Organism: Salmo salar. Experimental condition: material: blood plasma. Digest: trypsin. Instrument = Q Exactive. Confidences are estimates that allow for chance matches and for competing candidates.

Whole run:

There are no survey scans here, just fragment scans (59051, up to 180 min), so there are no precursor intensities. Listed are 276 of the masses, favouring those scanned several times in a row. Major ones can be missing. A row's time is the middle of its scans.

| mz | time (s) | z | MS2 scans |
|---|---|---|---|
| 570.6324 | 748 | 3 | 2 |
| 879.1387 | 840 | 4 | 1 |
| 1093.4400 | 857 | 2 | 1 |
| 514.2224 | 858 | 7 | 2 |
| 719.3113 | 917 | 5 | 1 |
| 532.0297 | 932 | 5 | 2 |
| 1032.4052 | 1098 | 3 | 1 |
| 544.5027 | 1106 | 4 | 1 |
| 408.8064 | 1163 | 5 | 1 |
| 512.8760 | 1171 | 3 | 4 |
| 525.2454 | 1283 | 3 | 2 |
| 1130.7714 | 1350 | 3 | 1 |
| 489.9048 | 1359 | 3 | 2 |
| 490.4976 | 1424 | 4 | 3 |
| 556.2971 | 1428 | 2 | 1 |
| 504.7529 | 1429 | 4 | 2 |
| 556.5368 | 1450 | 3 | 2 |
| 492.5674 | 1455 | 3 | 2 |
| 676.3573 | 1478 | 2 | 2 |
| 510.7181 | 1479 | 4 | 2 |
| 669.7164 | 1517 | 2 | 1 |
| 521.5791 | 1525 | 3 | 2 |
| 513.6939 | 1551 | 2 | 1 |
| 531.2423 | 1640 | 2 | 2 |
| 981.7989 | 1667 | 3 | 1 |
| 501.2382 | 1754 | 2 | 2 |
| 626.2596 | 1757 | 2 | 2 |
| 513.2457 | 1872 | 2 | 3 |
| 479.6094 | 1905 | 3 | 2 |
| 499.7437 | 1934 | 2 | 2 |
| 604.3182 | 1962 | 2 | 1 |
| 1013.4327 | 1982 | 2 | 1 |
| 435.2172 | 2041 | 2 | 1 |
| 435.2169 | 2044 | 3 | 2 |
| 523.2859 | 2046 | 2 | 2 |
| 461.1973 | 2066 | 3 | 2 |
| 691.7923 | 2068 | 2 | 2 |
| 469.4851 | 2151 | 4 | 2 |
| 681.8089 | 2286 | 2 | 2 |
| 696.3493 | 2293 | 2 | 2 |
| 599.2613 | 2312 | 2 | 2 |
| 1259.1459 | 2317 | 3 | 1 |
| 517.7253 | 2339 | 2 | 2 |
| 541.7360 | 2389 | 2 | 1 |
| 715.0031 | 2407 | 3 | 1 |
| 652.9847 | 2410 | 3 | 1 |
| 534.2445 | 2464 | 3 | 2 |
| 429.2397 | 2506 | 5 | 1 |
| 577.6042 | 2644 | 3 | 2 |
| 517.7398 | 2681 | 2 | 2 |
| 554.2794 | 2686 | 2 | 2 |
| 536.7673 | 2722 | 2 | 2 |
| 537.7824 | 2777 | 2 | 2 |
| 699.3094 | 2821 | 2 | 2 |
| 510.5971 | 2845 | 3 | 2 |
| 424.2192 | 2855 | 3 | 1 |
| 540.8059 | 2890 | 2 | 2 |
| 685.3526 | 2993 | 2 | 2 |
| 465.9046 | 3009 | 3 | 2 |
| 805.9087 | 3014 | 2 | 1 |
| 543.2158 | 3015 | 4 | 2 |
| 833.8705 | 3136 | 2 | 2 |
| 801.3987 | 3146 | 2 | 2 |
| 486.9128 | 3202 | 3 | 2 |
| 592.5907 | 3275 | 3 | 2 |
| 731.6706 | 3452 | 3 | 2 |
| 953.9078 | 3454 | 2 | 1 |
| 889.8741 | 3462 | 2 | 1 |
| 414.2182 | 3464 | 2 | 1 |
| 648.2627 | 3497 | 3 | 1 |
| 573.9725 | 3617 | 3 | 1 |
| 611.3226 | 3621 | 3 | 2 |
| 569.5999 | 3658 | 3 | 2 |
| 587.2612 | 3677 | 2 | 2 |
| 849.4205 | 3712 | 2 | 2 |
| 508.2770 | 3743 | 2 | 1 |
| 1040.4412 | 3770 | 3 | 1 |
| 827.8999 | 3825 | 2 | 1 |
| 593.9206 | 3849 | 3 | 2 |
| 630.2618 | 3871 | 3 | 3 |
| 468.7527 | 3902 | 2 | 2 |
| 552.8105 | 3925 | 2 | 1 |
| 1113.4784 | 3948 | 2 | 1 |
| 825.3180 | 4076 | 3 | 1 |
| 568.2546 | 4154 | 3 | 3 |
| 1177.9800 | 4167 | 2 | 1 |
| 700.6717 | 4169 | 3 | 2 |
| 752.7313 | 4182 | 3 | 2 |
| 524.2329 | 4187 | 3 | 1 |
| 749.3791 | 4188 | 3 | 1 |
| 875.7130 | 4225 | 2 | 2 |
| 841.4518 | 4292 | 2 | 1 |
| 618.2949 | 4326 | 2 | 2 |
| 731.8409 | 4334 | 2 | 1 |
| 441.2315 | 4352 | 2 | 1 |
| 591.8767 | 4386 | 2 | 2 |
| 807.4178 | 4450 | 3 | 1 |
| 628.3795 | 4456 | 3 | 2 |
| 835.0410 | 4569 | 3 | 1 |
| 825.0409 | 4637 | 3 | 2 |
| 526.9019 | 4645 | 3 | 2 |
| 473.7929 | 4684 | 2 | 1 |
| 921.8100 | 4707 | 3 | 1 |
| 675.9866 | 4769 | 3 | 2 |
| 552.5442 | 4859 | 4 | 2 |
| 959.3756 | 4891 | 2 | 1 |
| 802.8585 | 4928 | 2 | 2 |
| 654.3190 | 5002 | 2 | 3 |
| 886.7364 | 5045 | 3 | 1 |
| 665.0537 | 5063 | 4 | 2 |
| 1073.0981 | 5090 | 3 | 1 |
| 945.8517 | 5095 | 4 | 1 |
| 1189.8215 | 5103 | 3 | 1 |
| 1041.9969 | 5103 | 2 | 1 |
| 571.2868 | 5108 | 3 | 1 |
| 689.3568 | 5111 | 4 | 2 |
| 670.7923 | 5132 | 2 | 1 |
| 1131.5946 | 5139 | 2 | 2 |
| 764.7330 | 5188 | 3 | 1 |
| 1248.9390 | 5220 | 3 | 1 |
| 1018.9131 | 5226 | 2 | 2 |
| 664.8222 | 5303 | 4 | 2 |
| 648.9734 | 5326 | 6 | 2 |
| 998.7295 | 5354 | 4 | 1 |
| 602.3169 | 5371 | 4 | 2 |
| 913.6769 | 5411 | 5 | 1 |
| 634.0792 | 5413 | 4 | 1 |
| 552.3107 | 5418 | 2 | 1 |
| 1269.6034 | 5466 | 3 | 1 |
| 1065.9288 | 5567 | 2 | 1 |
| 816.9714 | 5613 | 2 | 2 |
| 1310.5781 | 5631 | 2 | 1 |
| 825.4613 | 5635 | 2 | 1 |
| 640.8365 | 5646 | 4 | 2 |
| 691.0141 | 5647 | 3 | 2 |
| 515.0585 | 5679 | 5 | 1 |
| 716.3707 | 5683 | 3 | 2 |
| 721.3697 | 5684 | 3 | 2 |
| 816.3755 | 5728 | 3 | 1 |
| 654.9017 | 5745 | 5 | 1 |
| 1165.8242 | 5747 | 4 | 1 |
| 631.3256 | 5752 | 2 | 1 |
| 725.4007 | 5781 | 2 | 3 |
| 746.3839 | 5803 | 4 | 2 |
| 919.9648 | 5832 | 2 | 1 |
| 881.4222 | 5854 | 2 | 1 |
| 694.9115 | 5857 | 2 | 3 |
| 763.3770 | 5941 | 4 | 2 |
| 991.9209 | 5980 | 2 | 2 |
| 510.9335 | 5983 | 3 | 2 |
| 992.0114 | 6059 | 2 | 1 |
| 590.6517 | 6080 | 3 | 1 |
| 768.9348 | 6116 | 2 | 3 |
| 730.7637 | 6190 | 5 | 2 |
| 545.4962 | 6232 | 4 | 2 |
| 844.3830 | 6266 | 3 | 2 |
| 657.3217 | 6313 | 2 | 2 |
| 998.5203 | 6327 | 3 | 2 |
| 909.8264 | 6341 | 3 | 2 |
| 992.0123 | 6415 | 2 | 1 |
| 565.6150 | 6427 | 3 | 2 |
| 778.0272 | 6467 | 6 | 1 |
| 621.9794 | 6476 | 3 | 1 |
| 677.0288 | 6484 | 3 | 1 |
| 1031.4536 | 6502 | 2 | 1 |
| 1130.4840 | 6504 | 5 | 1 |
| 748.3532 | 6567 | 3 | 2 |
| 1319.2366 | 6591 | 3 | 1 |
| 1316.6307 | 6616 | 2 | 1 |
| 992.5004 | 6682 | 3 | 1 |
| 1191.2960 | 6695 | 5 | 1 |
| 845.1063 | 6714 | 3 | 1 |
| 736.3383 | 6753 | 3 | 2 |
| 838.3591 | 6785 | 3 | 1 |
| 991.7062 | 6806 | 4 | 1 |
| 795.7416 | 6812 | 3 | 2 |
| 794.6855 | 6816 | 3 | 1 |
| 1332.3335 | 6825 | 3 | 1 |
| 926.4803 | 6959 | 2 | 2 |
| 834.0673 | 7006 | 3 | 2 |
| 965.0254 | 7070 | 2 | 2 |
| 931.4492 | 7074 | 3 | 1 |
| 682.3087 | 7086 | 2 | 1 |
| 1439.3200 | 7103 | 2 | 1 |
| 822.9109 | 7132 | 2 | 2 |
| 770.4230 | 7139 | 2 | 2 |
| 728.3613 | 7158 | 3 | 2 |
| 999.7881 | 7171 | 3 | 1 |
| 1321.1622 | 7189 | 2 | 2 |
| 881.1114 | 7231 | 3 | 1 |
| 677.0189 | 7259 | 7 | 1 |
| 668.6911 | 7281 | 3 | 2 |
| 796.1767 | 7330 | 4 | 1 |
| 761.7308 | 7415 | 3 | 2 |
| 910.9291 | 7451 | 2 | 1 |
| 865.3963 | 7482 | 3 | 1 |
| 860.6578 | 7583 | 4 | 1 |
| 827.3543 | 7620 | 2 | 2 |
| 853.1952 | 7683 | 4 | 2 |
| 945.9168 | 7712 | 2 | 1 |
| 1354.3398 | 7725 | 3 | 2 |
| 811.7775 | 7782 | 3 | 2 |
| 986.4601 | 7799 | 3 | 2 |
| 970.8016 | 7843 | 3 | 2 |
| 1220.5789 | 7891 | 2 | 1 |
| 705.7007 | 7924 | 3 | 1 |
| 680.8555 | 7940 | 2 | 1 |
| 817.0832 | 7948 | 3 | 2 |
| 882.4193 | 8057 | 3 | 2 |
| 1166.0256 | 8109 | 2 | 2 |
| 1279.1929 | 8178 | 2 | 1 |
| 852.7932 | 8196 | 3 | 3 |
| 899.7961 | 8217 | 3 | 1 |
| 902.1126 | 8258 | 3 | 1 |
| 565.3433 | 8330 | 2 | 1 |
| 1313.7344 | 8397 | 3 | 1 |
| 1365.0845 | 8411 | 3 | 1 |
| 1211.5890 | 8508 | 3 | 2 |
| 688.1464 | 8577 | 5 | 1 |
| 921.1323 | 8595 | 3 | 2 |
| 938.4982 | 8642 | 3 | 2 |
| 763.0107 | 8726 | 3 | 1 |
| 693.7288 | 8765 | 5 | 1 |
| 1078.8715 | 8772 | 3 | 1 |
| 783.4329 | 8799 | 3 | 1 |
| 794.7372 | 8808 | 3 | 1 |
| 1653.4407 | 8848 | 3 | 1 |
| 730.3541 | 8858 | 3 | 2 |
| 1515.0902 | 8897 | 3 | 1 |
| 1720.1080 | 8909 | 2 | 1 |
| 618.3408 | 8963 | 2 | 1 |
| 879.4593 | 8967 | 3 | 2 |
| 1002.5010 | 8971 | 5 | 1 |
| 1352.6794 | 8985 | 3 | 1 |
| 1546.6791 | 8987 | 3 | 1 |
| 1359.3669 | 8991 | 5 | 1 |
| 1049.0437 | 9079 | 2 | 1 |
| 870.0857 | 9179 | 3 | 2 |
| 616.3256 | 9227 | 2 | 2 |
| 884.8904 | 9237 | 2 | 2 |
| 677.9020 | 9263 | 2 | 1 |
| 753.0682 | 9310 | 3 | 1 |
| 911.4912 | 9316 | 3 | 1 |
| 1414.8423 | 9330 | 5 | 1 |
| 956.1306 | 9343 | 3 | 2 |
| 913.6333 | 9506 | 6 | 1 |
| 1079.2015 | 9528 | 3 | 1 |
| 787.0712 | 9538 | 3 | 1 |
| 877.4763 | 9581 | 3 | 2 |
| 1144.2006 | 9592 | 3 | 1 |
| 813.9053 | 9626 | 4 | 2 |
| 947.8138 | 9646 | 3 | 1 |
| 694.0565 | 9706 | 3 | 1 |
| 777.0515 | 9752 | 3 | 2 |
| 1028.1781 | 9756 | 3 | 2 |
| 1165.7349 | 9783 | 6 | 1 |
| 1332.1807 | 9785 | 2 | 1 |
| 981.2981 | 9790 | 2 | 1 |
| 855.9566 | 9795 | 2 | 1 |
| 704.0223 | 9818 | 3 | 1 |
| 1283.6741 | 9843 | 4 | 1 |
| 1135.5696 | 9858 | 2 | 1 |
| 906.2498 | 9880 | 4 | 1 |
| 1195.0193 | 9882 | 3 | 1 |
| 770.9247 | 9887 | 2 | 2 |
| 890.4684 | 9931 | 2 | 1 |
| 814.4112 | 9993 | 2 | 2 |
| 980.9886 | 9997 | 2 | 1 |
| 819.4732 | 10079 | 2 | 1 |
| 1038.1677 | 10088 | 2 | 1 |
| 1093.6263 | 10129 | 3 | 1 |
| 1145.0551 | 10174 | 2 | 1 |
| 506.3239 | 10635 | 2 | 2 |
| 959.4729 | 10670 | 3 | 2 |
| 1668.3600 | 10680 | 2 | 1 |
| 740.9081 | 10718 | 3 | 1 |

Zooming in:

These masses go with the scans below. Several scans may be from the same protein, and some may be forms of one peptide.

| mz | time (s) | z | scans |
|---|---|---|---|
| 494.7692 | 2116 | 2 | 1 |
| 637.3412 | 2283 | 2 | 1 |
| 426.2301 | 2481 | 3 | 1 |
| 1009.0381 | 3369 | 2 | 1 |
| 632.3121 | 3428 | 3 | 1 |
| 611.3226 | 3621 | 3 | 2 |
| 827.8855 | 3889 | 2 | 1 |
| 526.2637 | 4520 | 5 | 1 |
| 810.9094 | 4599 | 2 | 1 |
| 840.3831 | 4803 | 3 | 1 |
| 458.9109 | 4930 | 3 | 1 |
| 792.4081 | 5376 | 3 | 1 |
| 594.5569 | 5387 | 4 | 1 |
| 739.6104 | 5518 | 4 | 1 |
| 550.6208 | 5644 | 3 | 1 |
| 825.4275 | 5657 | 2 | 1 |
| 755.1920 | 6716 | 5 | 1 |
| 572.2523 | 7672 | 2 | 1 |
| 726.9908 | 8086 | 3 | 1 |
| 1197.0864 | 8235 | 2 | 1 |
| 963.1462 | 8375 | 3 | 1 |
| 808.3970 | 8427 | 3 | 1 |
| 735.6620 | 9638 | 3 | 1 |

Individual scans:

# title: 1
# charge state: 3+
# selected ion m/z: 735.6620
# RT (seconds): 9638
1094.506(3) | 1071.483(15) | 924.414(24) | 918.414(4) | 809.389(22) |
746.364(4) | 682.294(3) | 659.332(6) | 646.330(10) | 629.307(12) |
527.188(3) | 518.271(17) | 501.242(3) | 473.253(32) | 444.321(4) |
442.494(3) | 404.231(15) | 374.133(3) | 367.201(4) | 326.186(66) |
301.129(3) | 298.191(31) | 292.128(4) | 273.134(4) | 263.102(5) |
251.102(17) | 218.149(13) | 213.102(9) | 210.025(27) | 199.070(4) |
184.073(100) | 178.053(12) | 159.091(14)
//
Match: [Delta:H(2)C(2)]-LWFWSDGSEFDYQNWAK, 85% or anything else, 15%
From: Serum lectin isoform 1 precursor isoform X1 (ssl-2, A0ABM3E246)
Annotated peaks: b2 at 326.186, b3 at 473.253, a2 at 298.191, y7 at 924.414, y6 at 809.389, y4 at 518.271, y3 at 404.231, y8 at 1071.483, immonium W at 159.091, y2 at 218.149, y5-NH3 at 629.307, y5 at 646.330, b4 at 659.332, internal-FD at 263.102, b5 at 746.364, internal-YQ at 292.128, internal-NW-CO at 273.134, b7 at 918.414, y4-NH3 at 501.242, internal-NW at 301.129

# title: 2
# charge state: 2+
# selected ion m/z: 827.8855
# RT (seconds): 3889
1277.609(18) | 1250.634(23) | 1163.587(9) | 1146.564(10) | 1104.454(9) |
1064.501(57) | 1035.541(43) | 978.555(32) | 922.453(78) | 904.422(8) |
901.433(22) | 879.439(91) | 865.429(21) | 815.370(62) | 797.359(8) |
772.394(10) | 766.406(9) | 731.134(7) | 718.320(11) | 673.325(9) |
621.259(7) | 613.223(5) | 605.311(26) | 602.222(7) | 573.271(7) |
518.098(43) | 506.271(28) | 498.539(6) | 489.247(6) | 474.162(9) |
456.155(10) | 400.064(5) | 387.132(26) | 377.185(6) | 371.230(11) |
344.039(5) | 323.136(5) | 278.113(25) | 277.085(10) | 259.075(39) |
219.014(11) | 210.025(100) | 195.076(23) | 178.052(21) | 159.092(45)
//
Match: EM[Oxidation]QSQLGPYTDELK, 99%
From: Apolipoprotein A-IV (APOA4, B5X8U6)
Annotated peaks: y8 at 922.453, y9 at 1035.541, b2-H2O at 259.075, b3-H2O at 387.132, y5 at 605.311, y11 at 1250.634, y7 at 865.429, y3-H2O at 371.230, y10-NH3 at 1146.564, b2 at 277.085, b4-H2O at 474.162, y10 at 1163.587, b5-H2O at 602.222

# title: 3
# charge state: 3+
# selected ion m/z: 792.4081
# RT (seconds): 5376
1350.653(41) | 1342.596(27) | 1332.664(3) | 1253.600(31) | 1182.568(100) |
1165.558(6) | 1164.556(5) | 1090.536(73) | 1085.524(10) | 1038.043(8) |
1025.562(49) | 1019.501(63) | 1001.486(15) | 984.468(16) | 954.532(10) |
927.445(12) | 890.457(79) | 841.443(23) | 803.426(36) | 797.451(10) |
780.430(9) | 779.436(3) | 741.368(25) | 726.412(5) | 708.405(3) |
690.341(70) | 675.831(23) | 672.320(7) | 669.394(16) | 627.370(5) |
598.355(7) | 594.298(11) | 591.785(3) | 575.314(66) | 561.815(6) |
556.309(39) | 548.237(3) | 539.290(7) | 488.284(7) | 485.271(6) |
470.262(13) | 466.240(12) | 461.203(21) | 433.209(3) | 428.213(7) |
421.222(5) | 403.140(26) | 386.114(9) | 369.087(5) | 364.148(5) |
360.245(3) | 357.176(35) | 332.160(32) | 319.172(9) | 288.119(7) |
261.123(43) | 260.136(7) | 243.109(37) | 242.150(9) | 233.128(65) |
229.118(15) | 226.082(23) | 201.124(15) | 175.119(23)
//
Match: VEQLKQDLAPYAESLDSEALR, 99%
From: Apolipoprotein A-IV (APOA4, B5X8U6)
Annotated peaks: y8 at 890.457, y10 at 1090.536, y6 at 690.341, y5 at 575.314, internal-PY-CO at 233.128, y9 at 1019.501, b9 at 1025.562, internal-PY at 261.123, y12 at 1350.653, y7 at 803.426, b3 at 357.176, internal-APY at 332.160, y11 at 1253.600, b7 at 841.443, y12 2+ at 675.831, y1 at 175.119, internal-PYAE at 461.203, y9-H2O at 1001.486, a2 at 201.124, b2 at 229.118, b4 at 470.262, b8 at 954.532, internal-QL at 242.150, internal-QDLA at 428.213, internal-AES at 288.119, b5 at 598.355, y4 at 488.284, internal-LKQD at 485.271, b10 2+ at 561.815, b6 at 726.412, b7 2+ at 421.222, internal-YAE at 364.148, b6-H2O at 708.405, internal-PYAES at 548.237
Likely co-fragmented peptide: NQC[Carbamidomethyl]PTGWFQFGSR (2+), giving b2 at 243.109, y3 at 319.172, b3 at 403.140, y4 at 466.240, y5 at 594.298, y6 at 741.368, y7 at 927.445, y8 at 984.468, y10 at 1182.568, y11 at 1342.596

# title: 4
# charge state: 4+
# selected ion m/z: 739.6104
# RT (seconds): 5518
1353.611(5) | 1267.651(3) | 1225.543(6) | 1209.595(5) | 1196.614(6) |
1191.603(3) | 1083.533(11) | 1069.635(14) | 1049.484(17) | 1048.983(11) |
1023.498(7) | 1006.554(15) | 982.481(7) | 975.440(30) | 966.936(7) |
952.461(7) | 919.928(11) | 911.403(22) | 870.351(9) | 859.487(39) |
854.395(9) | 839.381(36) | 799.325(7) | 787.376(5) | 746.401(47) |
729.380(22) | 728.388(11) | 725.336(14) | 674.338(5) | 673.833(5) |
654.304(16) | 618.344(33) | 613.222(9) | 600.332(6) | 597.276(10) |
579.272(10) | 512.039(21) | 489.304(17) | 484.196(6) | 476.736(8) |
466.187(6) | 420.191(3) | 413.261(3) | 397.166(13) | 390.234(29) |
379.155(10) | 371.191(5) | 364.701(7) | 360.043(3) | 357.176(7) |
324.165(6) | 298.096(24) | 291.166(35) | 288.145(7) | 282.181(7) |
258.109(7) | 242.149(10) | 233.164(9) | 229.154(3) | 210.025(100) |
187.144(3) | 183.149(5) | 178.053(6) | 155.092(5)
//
Match: HC[Carbamidomethyl]VSLGANLASVHSSADDQFLQEVVGSK, 99%
From: Serum lectin isoform 1 precursor isoform X1 (ssl-2, A0ABM3E246)
Annotated peaks: y7 at 746.401, y8 at 859.487, b8 at 839.381, y3 at 291.166, y6 at 618.344, b19 2+ at 975.440, y4 at 390.234, b2 at 298.096, y7-NH3 at 729.380, b18 2+ at 911.403, b20 2+ isotope at 1049.484, y5 at 489.304, b6 at 654.304, y9 at 1006.554, b7 at 725.336, b3 at 397.166, y7-H2O at 728.388, b20 2+ at 1048.983, b3-H2O at 379.155, b5 at 597.276, internal-LQ at 242.149, b5-H2O at 579.272, b9 2+ at 476.736, y7-H2O 2+ at 364.701, b10 at 1023.498, internal-QE at 258.109, internal-QEV at 357.176, b9 at 952.461, b4 at 484.196, y6-H2O at 600.332, b4-H2O at 466.187, internal-SVH at 324.165, b23-NH3 2+ at 1225.543, b12 at 1209.595, b13 2+ isotope at 674.338, b16-H2O 2+ at 787.376, b13 2+ at 673.833, internal-LQE at 371.191, b8 2+ at 420.191
Likely co-fragmented peptide: LPAITSTLNSFADK (2+), giving b3 at 282.181, y9 at 982.481, y10 at 1083.533, y11 at 1196.614, y12 at 1267.651

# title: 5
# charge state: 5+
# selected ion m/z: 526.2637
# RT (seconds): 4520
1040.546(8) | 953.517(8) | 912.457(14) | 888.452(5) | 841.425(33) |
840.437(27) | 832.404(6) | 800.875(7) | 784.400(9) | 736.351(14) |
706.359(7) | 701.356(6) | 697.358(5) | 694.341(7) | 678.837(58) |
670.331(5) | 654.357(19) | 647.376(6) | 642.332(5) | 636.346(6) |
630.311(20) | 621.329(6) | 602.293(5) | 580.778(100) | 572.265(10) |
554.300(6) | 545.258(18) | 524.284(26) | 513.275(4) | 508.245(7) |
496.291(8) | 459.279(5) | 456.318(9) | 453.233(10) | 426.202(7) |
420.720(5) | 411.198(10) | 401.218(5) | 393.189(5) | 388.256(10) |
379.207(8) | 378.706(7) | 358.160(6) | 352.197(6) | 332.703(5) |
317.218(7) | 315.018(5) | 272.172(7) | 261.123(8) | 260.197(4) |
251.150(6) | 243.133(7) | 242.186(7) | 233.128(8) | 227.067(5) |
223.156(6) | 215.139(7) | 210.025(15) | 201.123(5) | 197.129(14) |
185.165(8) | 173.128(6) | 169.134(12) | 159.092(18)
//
Match: unidentified
Some peaks fit a peptide that may have been co-isolated: LKTPHIQELSLWEHAGLK (4+), giving b2 at 242.186, y2 at 260.197, y3 at 317.218, y4 at 388.256, y6 at 654.357, y7 at 840.437, y8 at 953.517, y9 at 1040.546

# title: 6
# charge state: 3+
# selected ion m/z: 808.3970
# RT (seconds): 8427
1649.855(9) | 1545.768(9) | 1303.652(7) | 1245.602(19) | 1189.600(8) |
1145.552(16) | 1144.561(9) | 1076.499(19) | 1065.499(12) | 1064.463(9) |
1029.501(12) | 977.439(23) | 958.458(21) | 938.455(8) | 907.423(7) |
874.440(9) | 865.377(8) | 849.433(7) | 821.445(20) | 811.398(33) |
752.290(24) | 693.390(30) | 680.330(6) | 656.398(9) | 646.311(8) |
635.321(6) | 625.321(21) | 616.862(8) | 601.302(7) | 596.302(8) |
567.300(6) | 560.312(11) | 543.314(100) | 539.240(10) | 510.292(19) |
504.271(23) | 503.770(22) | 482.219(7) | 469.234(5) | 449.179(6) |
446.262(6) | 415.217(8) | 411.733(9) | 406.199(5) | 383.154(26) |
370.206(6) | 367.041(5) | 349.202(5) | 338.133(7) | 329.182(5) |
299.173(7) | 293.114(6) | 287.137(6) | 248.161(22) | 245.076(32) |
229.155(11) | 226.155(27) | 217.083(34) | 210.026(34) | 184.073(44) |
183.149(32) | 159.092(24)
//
Match: DEPKPQLEQLTDAFWDYVTK, 90%
From: a variant or close relative of Apolipoprotein A-IV (APOA4, B5X8U6)
Annotated peaks: a2 at 217.083, y6 at 811.398, b2 at 245.076, internal-PKPQLE at 693.390, immonium W at 159.092, y2 at 248.161, y7 at 958.458, y5 at 625.321, y4 at 510.292, y8 at 1029.501, internal-PQLEQ at 596.302, internal-FWD at 449.179, b8 2+ at 469.234, y6 2+ at 406.199

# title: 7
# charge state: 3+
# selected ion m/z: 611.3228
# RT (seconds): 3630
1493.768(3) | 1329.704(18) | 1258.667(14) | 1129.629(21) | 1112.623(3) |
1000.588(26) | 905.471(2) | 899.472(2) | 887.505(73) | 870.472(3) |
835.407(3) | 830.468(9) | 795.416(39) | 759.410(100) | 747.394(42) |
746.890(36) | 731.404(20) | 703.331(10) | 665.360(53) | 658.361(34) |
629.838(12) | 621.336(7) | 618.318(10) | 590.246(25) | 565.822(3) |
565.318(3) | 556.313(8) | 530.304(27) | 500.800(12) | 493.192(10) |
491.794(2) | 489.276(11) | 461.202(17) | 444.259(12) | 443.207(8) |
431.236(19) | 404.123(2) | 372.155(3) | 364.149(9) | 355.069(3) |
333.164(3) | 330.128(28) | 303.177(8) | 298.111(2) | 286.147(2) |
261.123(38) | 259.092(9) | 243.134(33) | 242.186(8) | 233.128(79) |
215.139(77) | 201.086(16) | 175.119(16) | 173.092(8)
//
Match: LEPYAEEIKTQVQQR, 99%
From: Apolipoprotein A-IV (APOA4, B5X8U6)
Annotated peaks: y6 at 759.410, internal-PY-CO at 233.128, a2 at 215.139, y7 at 887.505, y11 2+ at 665.360, y12 2+ isotope at 747.394, y13 2+ at 795.416, internal-PY at 261.123, y12 2+ at 746.890, y5 at 658.361, b2 at 243.134, internal-AEE at 330.128, y4 at 530.304, y8 at 1000.588, internal-PYAEE at 590.246, y9 at 1129.629, y3 at 431.236, y11 at 1329.704, internal-EPYA at 461.202, internal-AE at 201.086, y1 at 175.119, y10 at 1258.667, y7 2+ at 444.259, y8 2+ at 500.800, y10 2+ at 629.838, b6 at 703.331, internal-YAEE at 493.192, internal-YAE at 364.149, internal-EE at 259.092, internal-AE-CO at 173.092, internal-IK at 242.186, y9-H2O 2+ at 556.313, y2 at 303.177, y9 2+ isotope at 565.822, y9 2+ at 565.318, y7-NH3 at 870.472, y8-H2O 2+ at 491.794, y2-NH3 at 286.147

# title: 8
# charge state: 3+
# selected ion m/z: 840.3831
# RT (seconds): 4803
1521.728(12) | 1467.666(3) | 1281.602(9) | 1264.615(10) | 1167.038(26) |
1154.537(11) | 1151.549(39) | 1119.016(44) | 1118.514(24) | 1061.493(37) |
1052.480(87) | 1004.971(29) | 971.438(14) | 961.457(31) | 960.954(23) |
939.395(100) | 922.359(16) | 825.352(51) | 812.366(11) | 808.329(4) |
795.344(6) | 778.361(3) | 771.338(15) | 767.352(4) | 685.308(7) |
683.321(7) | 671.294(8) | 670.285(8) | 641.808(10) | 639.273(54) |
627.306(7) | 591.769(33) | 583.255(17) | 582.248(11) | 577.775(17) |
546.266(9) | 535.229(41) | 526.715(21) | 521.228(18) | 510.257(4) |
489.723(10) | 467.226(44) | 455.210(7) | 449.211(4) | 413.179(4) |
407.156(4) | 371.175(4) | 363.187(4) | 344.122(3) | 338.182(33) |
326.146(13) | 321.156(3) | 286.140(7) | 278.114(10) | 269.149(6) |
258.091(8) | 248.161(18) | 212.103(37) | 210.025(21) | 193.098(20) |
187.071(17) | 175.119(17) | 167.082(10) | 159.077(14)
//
Match: GEPNNSGGREPC[Carbamidomethyl]IVINWGDEYR, 99%
From: Serum lectin isoform 1 precursor isoform X1 (ssl-2, A0ABM3E246)
Annotated peaks: y7 at 939.395, y8 at 1052.480, y5 at 639.273, y6 at 825.352, y3 at 467.226, y19 2+ isotope at 1119.016, y9 at 1151.549, internal-PN at 212.103, y18 2+ at 1061.493, y2 at 338.182, y16 2+ isotope at 961.457, y20 2+ at 1167.038, y19 2+ at 1118.514, y16 2+ at 960.954, y1 at 175.119, b2 at 187.071, a2 at 159.077, internal-PNN at 326.146, y12 at 1521.728, y4 at 582.248, internal-PC[Carbamidomethyl] at 258.091, internal-PC[Carbamidomethyl]I at 371.175, y6 2+ at 413.179, y6-NH3 at 808.329, y3-H2O at 449.211, b14 at 1467.666, y2-NH3 at 321.156, y20 3+ at 778.361

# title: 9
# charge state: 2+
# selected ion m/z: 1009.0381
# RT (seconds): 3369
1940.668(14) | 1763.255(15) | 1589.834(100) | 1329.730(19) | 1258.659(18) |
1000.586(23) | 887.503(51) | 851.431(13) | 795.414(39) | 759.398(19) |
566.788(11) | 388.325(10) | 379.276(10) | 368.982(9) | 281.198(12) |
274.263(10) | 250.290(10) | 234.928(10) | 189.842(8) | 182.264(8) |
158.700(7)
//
Against scan 7, the neutral mass is about 185.12 Da heavier. Shared peaks include scan 7's y7, y8, y11 and y13 2+.
Match: GKLEPYAEEIKTQVQQR, 90%
From: Apolipoprotein A-IV (APOA4, B5X8U6)
Annotated peaks: y13 at 1589.834, y7 at 887.503, y13 2+ at 795.414, y8 at 1000.586, b7 at 759.398, y11 at 1329.730, b11 at 1258.659, y14-NH3 2+ at 851.431, b3-H2O at 281.198

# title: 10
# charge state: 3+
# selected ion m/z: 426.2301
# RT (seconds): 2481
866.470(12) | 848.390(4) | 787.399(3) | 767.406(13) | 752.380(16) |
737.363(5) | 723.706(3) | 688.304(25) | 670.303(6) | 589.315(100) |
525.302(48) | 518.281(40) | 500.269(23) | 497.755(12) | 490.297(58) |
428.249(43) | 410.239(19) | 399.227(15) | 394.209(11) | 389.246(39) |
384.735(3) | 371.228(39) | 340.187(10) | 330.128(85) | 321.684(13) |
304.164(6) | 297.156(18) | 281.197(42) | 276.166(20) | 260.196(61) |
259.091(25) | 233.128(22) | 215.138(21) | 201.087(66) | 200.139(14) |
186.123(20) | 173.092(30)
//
Match: GKLEPYAEEIK, 99%
From: Apolipoprotein A-IV (APOA4, B5X8U6)
Annotated peaks: y5 at 589.315, internal-AEE at 330.128, internal-AE at 201.087, y2 at 260.196, b5 at 525.302, b4 at 428.249, b3-H2O at 281.197, y4 at 518.281, y3-H2O at 371.228, internal-AE-CO at 173.092, internal-EE at 259.091, y4-H2O at 500.269, b2 at 186.123, b4-H2O at 410.239, y6 at 752.380, internal-LEP at 340.187

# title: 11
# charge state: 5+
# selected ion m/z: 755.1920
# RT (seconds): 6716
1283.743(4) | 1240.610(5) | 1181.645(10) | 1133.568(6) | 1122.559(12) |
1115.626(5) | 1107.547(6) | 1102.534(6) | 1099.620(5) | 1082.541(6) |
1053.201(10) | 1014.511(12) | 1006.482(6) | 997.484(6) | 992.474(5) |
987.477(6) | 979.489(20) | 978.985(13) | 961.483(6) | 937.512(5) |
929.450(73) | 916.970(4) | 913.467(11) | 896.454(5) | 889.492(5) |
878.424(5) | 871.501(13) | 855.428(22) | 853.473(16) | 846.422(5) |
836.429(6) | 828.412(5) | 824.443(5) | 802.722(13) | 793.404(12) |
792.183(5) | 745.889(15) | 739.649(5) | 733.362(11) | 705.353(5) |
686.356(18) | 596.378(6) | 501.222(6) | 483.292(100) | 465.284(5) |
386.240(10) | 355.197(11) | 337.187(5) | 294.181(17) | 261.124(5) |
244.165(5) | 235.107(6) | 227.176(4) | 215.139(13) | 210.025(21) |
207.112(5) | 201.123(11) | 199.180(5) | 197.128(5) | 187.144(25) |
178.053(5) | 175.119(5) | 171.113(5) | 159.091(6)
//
Match: KSQLGQDVNDRITESADVASQYAISLQEQLPPAAK at M+1, 45% or KSQLGQDVNDRITESADVASQYAISIQEQLPPAAK at M+1, 45%
From: Apolipoprotein A-IV (APOA4, B5X8U6)
Annotated peaks (best match): y5 at 483.292, b17 2+ at 929.450, b18 2+ isotope at 979.489, y32 5+ at 686.356, y8 at 853.473, b22 3+ at 802.722, b18 2+ at 978.985, b19 2+ at 1014.511, y2-NH3 at 201.123, y4 at 386.240, y11 at 1181.645, y6 at 596.378, internal-PPAA at 337.187

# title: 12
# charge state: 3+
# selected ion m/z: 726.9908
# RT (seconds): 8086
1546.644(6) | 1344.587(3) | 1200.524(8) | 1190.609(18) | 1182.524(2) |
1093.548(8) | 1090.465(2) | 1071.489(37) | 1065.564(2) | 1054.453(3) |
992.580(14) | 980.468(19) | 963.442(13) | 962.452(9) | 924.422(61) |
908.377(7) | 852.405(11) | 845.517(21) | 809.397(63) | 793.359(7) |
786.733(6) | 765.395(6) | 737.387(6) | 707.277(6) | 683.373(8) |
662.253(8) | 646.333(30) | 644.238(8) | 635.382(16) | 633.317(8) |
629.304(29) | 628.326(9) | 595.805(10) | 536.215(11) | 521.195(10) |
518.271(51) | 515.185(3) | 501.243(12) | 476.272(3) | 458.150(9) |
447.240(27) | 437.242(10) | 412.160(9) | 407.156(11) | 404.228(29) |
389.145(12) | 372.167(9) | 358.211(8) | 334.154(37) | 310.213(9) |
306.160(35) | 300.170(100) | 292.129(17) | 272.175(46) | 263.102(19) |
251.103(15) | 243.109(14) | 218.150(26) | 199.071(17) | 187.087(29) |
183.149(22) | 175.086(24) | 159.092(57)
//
Compared with scan 1, this peptide measures about 26.01 Da lighter. The peaks in common include scan 1's y2, y3, y4, y5, y6, y7 and y8. Shifted by that mass: scan 1's b2 to 300.170, b3 to 447.240, b4 to 633.317.
Match: LWFWSDGSEFDYQNWAK, 99%
From: Serum lectin isoform 1 precursor isoform X1 (ssl-2, A0ABM3E246)
Annotated peaks: b2 at 300.170, y6 at 809.397, y7 at 924.422, immonium W at 159.092, y4 at 518.271, a2 at 272.175, internal-WF at 334.154, y8 at 1071.489, internal-WF-CO at 306.160, y5 at 646.333, y3 at 404.228, y5-NH3 at 629.304, b3 at 447.240, y2 at 218.150, internal-FD at 263.102, internal-YQ at 292.129, internal-QN at 243.109, internal-WSD at 389.145, y4-NH3 at 501.243, internal-FWSD at 536.215, internal-DYQ at 407.156, internal-DYQN at 521.195, internal-NWA at 372.167, b4 at 633.317, y9 at 1200.524, y13 at 1546.644, y11 at 1344.587, y8-NH3 at 1054.453, y9-H2O at 1182.524, b9-H2O at 1090.465

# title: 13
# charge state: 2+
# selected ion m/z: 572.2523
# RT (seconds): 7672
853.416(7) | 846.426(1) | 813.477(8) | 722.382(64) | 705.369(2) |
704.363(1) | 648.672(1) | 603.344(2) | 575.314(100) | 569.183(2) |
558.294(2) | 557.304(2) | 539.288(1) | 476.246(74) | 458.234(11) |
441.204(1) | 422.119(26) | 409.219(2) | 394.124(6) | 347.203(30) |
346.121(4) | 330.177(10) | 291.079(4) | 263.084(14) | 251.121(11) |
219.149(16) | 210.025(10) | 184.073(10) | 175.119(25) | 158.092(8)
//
Match: C[Pyro-carbamidomethyl]FMFVETAR, 75% or anything else, 25%
From: Serum lectin isoform 1 precursor isoform X1 (ssl-2, A0ABM3E246), if the peptide is right
Annotated peaks: y5 at 575.314, y4 at 476.246, y6 at 722.382, y3 at 347.203, b3 at 422.119, y1 at 175.119, a2 at 263.084, y4-H2O at 458.234, y3-NH3 at 330.177, y1-NH3 at 158.092, y7 at 853.416, a3 at 394.124, b2 at 291.079, b4 at 569.183, y5-H2O at 557.304

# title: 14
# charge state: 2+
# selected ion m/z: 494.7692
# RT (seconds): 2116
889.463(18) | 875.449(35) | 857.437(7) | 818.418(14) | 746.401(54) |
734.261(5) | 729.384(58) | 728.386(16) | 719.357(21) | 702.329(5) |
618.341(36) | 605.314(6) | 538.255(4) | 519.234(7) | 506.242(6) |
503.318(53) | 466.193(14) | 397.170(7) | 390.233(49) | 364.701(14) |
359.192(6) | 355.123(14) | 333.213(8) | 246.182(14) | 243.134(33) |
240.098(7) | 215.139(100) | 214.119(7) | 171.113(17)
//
Match: LEQDLGSVK, 99%
From: Apolipoprotein A-IV (APOA4, B5X8U6)
Annotated peaks: a2 at 215.139, y7-NH3 at 729.384, y7 at 746.401, y5 at 503.318, y4 at 390.233, y6 at 618.341, y8 at 875.449, b2 at 243.134, internal-LG at 171.113, y7-H2O at 728.386, y2 at 246.182, y7-H2O 2+ at 364.701, y3 at 333.213, y8-H2O at 857.437

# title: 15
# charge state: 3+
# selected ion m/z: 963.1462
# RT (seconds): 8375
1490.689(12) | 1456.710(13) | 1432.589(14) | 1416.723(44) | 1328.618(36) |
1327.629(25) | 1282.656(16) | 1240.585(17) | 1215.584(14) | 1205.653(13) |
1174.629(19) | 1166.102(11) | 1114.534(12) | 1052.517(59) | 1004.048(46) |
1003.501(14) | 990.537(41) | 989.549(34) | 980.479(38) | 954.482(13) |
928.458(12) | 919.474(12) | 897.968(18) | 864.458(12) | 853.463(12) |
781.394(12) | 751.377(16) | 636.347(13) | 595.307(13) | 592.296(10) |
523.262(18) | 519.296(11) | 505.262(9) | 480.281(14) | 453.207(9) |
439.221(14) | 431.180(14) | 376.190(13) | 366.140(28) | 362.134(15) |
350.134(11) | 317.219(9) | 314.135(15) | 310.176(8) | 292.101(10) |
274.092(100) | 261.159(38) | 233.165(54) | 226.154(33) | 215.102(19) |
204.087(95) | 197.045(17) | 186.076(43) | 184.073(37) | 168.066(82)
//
Match: LFYADEPKPQLEQLTDAFWDYVAK, 90%
From: Apolipoprotein A-IV (APOA4, B5X8U6)
Annotated peaks: a2 at 233.165, b2 at 261.159, b17 2+ at 980.479, y4 at 480.281, y10 at 1215.584, y5 at 595.307, y12 at 1456.710, y6 at 781.394, y7 at 928.458, y9 at 1114.534, y3 at 317.219

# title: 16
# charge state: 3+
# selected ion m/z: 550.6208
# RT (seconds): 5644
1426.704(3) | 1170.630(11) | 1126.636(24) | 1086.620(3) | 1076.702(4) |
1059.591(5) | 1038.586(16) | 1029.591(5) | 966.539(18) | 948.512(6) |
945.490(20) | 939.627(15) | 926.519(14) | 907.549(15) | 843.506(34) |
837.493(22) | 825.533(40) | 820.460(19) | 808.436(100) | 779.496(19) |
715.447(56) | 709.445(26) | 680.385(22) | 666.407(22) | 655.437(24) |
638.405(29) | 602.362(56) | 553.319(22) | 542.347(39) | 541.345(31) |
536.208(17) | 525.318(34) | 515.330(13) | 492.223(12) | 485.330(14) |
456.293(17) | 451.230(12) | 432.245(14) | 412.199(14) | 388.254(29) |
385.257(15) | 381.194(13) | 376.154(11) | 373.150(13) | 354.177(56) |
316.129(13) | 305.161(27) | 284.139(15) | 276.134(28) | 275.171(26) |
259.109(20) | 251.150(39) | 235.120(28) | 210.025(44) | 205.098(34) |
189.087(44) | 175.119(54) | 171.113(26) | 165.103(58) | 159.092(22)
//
Match: FQGFGFEQALHLGAK, 99%
From: Serum lectin isoform 1 precursor isoform X1 (ssl-2, A0ABM3E246)
Annotated peaks: y5 at 525.318, y4 at 388.254, y6 at 638.405, b2 at 276.134, a3 at 305.161, y3 at 275.171, y7 at 709.445, y8 at 837.493, b2-NH3 at 259.109, y8-NH3 at 820.460, y9 at 966.539, b3-NH3 at 316.129, y11 at 1170.630, y9-H2O at 948.512

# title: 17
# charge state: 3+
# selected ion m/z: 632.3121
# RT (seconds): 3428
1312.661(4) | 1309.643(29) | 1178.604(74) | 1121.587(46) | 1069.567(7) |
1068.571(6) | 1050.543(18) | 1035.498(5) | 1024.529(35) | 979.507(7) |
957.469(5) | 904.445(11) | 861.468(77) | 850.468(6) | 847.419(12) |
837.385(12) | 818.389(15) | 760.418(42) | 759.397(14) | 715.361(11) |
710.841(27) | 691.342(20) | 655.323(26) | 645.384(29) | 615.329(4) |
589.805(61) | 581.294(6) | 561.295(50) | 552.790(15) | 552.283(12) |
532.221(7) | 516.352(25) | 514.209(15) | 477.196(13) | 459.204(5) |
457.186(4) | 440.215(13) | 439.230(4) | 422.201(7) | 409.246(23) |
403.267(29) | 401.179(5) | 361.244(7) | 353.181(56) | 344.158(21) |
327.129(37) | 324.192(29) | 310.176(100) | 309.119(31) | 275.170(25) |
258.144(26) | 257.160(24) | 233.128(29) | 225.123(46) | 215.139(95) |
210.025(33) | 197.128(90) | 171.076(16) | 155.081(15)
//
Match: ELQSQMGPYTDELKQK, 99%
From: a variant or close relative of Apolipoprotein A-IV (APOA4, B5X8U6)
Annotated peaks: a2 at 215.139, y7 at 861.468, y10 at 1178.604, y10 2+ at 589.805, b3-H2O at 353.181, y9 2+ at 561.295, b2-H2O at 225.123, y9 at 1121.587, y6 at 760.418, y8 at 1024.529, y5 at 645.384, y11 at 1309.643, y3 at 403.267, y12-NH3 2+ at 710.841, y11 2+ at 655.323, y2-NH3 at 258.144, y4 at 516.352, y2 at 275.170, y2-H2O at 257.160, internal-QSQ at 344.158, y9-NH3 2+ at 552.790, internal-GP at 155.081, y14-NH3 2+ at 818.389, b4-H2O at 440.215, internal-PYTD at 477.196, y9-H2O 2+ at 552.283, y10-NH3 2+ at 581.294

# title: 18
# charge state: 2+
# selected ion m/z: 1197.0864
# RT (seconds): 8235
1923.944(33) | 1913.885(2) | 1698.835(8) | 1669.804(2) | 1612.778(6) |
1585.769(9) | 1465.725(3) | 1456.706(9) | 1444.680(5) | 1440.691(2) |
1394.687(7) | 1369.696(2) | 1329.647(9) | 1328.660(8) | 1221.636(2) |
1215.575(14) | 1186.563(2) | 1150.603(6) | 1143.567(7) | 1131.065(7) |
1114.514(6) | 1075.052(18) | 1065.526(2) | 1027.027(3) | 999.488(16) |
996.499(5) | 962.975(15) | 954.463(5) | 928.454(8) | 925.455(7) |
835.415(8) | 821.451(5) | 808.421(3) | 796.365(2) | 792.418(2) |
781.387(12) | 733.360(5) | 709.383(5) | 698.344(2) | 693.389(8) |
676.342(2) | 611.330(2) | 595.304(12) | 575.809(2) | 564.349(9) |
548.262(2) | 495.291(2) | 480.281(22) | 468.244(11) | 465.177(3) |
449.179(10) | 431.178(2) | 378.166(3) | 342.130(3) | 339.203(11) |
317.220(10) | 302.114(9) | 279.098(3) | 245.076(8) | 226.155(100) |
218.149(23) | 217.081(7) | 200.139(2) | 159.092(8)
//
Compared with scan 15, this peptide measures about 494.26 Da lighter. Recurring here: that scan's y3, y4, y5, y6, y7, y9, y10 and y12. Moved by the same mass, divided by the ion's charge: that scan's b17 2+ to 733.360 (b13 2+ here).
Match: DEPKPQLEQLTDAFWDYVAK, 99%
From: Apolipoprotein A-IV (APOA4, B5X8U6)
Annotated peaks: internal-PK at 226.155, y16 at 1923.944, y2 at 218.149, y4 at 480.281, y18 2+ at 1075.052, y8 at 999.488, y10 at 1215.575, y6 at 781.387, y5 at 595.304, internal-PQL at 339.203, internal-PQLE at 468.244, y3 at 317.220, internal-FWD at 449.179, internal-WD at 302.114, y13 at 1585.769, internal-PKPQL at 564.349, y12 at 1456.706, y14 at 1698.835, y11 at 1328.660, immonium W at 159.092, internal-PKPQLE at 693.389, b2 at 245.076, y7 at 928.454, a2 at 217.081, y19-NH3 2+ at 1131.065, b12 at 1394.687, y9 at 1114.514, b14 at 1612.778, b13 2+ at 733.360, internal-PQLEQL at 709.383, internal-DY at 279.098, b7 at 808.421, b13 at 1465.725, internal-DYV at 378.166, b3 at 342.130, internal-WDY at 465.177, y2-H2O at 200.139, b9 at 1065.526, b16 at 1913.885

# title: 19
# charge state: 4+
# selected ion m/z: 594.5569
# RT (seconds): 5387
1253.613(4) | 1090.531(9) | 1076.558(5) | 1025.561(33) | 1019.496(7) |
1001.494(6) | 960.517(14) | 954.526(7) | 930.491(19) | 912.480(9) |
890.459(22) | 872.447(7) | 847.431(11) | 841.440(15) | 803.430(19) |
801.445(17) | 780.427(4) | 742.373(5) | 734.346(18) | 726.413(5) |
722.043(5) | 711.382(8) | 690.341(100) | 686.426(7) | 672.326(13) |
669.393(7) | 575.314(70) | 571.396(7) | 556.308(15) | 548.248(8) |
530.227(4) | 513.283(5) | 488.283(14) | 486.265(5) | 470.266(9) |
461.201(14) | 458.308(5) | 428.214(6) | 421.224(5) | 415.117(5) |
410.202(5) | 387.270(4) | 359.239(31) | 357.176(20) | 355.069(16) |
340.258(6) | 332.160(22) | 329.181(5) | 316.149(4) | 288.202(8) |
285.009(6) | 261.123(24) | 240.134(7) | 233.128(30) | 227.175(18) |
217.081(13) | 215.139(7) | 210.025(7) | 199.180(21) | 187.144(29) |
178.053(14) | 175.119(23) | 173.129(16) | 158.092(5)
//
The same neutral mass as scan 3, in a different charge state and at about the same time. Recurring here: scan 3's y1, y4, y5, y6, y7, y8, y9 and y10.
Match: VEQLKQDLAPYAESLDSEALR, 99%
From: Apolipoprotein A-IV (APOA4, B5X8U6)
Annotated peaks: y6 at 690.341, y5 at 575.314, b9 at 1025.561, y3 at 359.239, internal-PY-CO at 233.128, internal-PY at 261.123, y1 at 175.119, y8 at 890.459, internal-APY at 332.160, b3 at 357.176, y7 at 803.430, b7 at 841.440, y4 at 488.283, internal-PYAE at 461.201, y6-H2O at 672.326, internal-ES at 217.081, y10 at 1090.531, y2 at 288.202, y9 at 1019.496, y8-H2O at 872.447, b8 at 954.526, internal-QDLA at 428.214, y9-H2O at 1001.494, b9 2+ at 513.283, b7 2+ at 421.224, a3 at 329.181, y1-NH3 at 158.092, b6 at 726.413, internal-SLD at 316.149

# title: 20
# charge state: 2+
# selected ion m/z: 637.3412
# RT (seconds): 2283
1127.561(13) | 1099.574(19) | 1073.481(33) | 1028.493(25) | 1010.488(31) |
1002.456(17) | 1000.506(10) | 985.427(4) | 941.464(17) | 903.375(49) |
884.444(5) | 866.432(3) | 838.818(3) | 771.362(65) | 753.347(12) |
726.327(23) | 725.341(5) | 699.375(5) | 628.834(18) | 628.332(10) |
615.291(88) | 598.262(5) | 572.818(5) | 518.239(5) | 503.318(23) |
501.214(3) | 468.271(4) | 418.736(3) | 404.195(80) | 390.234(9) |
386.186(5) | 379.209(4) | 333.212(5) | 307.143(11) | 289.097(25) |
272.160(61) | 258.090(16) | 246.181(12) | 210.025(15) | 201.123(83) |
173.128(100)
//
Against scan 14, the neutral mass is about 285.14 Da heavier. Recurring here: scan 14's y2, y3, y4 and y5.
Match: ERLEQDLGSVK, 98%
From: Apolipoprotein A-IV (APOA4, B5X8U6)
Annotated peaks: b6 at 771.362, b9-H2O at 1010.488, b9 at 1028.493, y5 at 503.318, a10 at 1099.574, b8 at 941.464, b10 at 1127.561, b6-H2O at 753.347, y2 at 246.181, a9 at 1000.506, precursor-H2O 2+ at 628.332, y4 at 390.234, y10 2+ at 572.818, b6 2+ at 386.186, b7 at 884.444, y3 at 333.212, b7-H2O at 866.432
Likely co-fragmented peptide: SLAVC[Carbamidomethyl]QPNPC[Carbamidomethyl]K (2+), giving b2 at 201.123, b3 at 272.160, y2 at 307.143, y3 at 404.195, y4 at 518.239, y5 at 615.291, y7 at 903.375, y9 at 1073.481

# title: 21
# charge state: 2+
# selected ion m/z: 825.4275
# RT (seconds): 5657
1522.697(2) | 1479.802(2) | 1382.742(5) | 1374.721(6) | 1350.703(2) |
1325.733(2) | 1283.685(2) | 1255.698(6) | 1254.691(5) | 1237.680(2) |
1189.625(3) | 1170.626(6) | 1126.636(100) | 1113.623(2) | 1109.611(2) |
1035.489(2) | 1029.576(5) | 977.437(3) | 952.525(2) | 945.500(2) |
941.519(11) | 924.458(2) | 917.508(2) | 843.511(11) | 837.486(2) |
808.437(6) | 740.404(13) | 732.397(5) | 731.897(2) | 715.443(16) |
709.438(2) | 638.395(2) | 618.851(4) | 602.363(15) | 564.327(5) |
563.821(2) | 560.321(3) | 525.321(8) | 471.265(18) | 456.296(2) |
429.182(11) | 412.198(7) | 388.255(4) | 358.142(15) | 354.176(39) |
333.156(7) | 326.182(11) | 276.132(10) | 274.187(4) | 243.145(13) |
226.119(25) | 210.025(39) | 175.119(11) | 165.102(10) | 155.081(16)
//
Same neutral mass as scan 16, in a different charge state and at about the same time. Recurring here: that scan's b2, y4, y5, y6, y7, y8 and y11.
Match: FQGFGFEQALHLGAK, 90%
From: Serum lectin isoform 1 precursor isoform X1 (ssl-2, A0ABM3E246)
Annotated peaks: b2 at 276.132, y5 at 525.321, b3 at 333.156, y13 at 1374.721, y11 at 1170.626, y4 at 388.255, y6 at 638.395, y7 at 709.438, y8 at 837.486, y10 at 1113.623

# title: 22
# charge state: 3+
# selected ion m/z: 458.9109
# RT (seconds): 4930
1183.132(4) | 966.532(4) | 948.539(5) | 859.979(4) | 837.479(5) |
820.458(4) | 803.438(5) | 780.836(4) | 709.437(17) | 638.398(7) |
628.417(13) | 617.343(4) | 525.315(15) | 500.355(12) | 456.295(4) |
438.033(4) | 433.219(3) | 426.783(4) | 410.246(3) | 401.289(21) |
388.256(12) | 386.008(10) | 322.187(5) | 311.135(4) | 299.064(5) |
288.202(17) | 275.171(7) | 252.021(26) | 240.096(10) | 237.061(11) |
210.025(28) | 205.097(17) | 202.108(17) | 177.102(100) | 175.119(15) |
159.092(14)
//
Compared with scan 21, the neutral mass is about 275.13 Da lighter. Recurring here: that scan's y4, y5, y6 and y7.
Match: GFGFEQALHLGAK, 99%
From: Serum lectin isoform 1 precursor isoform X1 (ssl-2, A0ABM3E246)
Annotated peaks: a2 at 177.102, y7 at 709.437, b2 at 205.097, y5 at 525.315, y4 at 388.256, y3 at 275.171, y6 at 638.398, internal-ALH at 322.187, y9 at 966.532, y8-NH3 at 820.458

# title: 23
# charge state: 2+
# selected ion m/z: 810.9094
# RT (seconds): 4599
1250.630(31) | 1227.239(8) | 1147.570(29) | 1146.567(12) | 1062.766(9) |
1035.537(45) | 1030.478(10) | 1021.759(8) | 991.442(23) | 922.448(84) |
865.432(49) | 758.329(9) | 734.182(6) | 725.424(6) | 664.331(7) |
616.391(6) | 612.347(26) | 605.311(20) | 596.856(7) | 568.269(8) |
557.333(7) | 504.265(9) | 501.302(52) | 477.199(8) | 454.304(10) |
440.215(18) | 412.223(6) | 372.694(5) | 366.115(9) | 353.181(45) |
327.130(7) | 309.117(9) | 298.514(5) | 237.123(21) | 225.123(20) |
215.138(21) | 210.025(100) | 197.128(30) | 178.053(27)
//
Match: ELQSQLGPYTDELK, 90%
From: a variant or close relative of Apolipoprotein A-IV (APOA4, B5X8U6)
Annotated peaks: y8 at 922.448, y7 at 865.432, b3-H2O at 353.181, y9 at 1035.537, y11 at 1250.630, a2 at 215.138, b2-H2O at 225.123, y5 at 605.311, b4-H2O at 440.215, y10-NH3 at 1146.567, y4 at 504.265, b5-H2O at 568.269, internal-PYTD at 477.199

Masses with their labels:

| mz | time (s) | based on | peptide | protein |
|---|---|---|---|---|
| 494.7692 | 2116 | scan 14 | LEQDLGSVK | APOA4 |
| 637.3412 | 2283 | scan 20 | ERLEQDLGSVK | APOA4 |
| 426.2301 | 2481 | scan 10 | GKLEPYAEEIK | APOA4 |
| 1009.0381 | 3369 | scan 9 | GKLEPYAEEIKTQVQQR | APOA4 |
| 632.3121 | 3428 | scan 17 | ELQSQMGPYTDELKQK | a variant or close relative of APOA4 |
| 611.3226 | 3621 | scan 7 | LEPYAEEIKTQVQQR | APOA4 |
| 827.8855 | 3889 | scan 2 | EM[Oxidation]QSQLGPYTDELK | APOA4 |
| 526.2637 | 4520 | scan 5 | no label | - |
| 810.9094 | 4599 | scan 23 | ELQSQLGPYTDELK | a variant or close relative of APOA4 |
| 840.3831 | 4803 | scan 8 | GEPNNSGGREPC[Carbamidomethyl]IVINWGDEYR | ssl-2 |
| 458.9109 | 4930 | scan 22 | GFGFEQALHLGAK | ssl-2 |
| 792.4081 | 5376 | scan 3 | VEQLKQDLAPYAESLDSEALR | APOA4 |
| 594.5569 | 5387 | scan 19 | VEQLKQDLAPYAESLDSEALR | APOA4 |
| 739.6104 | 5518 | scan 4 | HC[Carbamidomethyl]VSLGANLASVHSSADDQFLQEVVGSK | ssl-2 |
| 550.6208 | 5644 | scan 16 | FQGFGFEQALHLGAK | ssl-2 |
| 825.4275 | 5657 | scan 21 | FQGFGFEQALHLGAK | ssl-2 |
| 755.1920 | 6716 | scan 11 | KSQLGQDVNDRITESADVASQYAISLQEQLPPAAK at M+1 (I or L uncertain) | APOA4 |
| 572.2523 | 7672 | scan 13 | C[Pyro-carbamidomethyl]FMFVETAR (uncertain) | ssl-2, if the peptide is right |
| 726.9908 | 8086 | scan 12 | LWFWSDGSEFDYQNWAK | ssl-2 |
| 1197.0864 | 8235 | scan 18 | DEPKPQLEQLTDAFWDYVAK | APOA4 |
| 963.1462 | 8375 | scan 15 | LFYADEPKPQLEQLTDAFWDYVAK | APOA4 |
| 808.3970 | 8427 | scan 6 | DEPKPQLEQLTDAFWDYVTK | a variant or close relative of APOA4 |
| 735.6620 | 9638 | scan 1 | [Delta:H(2)C(2)]-LWFWSDGSEFDYQNWAK | ssl-2 |

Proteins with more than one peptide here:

- Scans 1, 4, 8, 12, 16, 21 and 22: 5 peptides of Serum lectin isoform 1 precursor isoform X1 (ssl-2, A0ABM3E246). These scans cover residues 25-39, 81-108 and 127-165 of its 189 residues. Scan 13 may belong here too.
- Scans 2, 3, 6, 7, 9, 10, 11, 14, 15, 17, 18, 19, 20 and 23: 13 peptides of Apolipoprotein A-IV (APOA4, B5X8U6) or of its close relatives.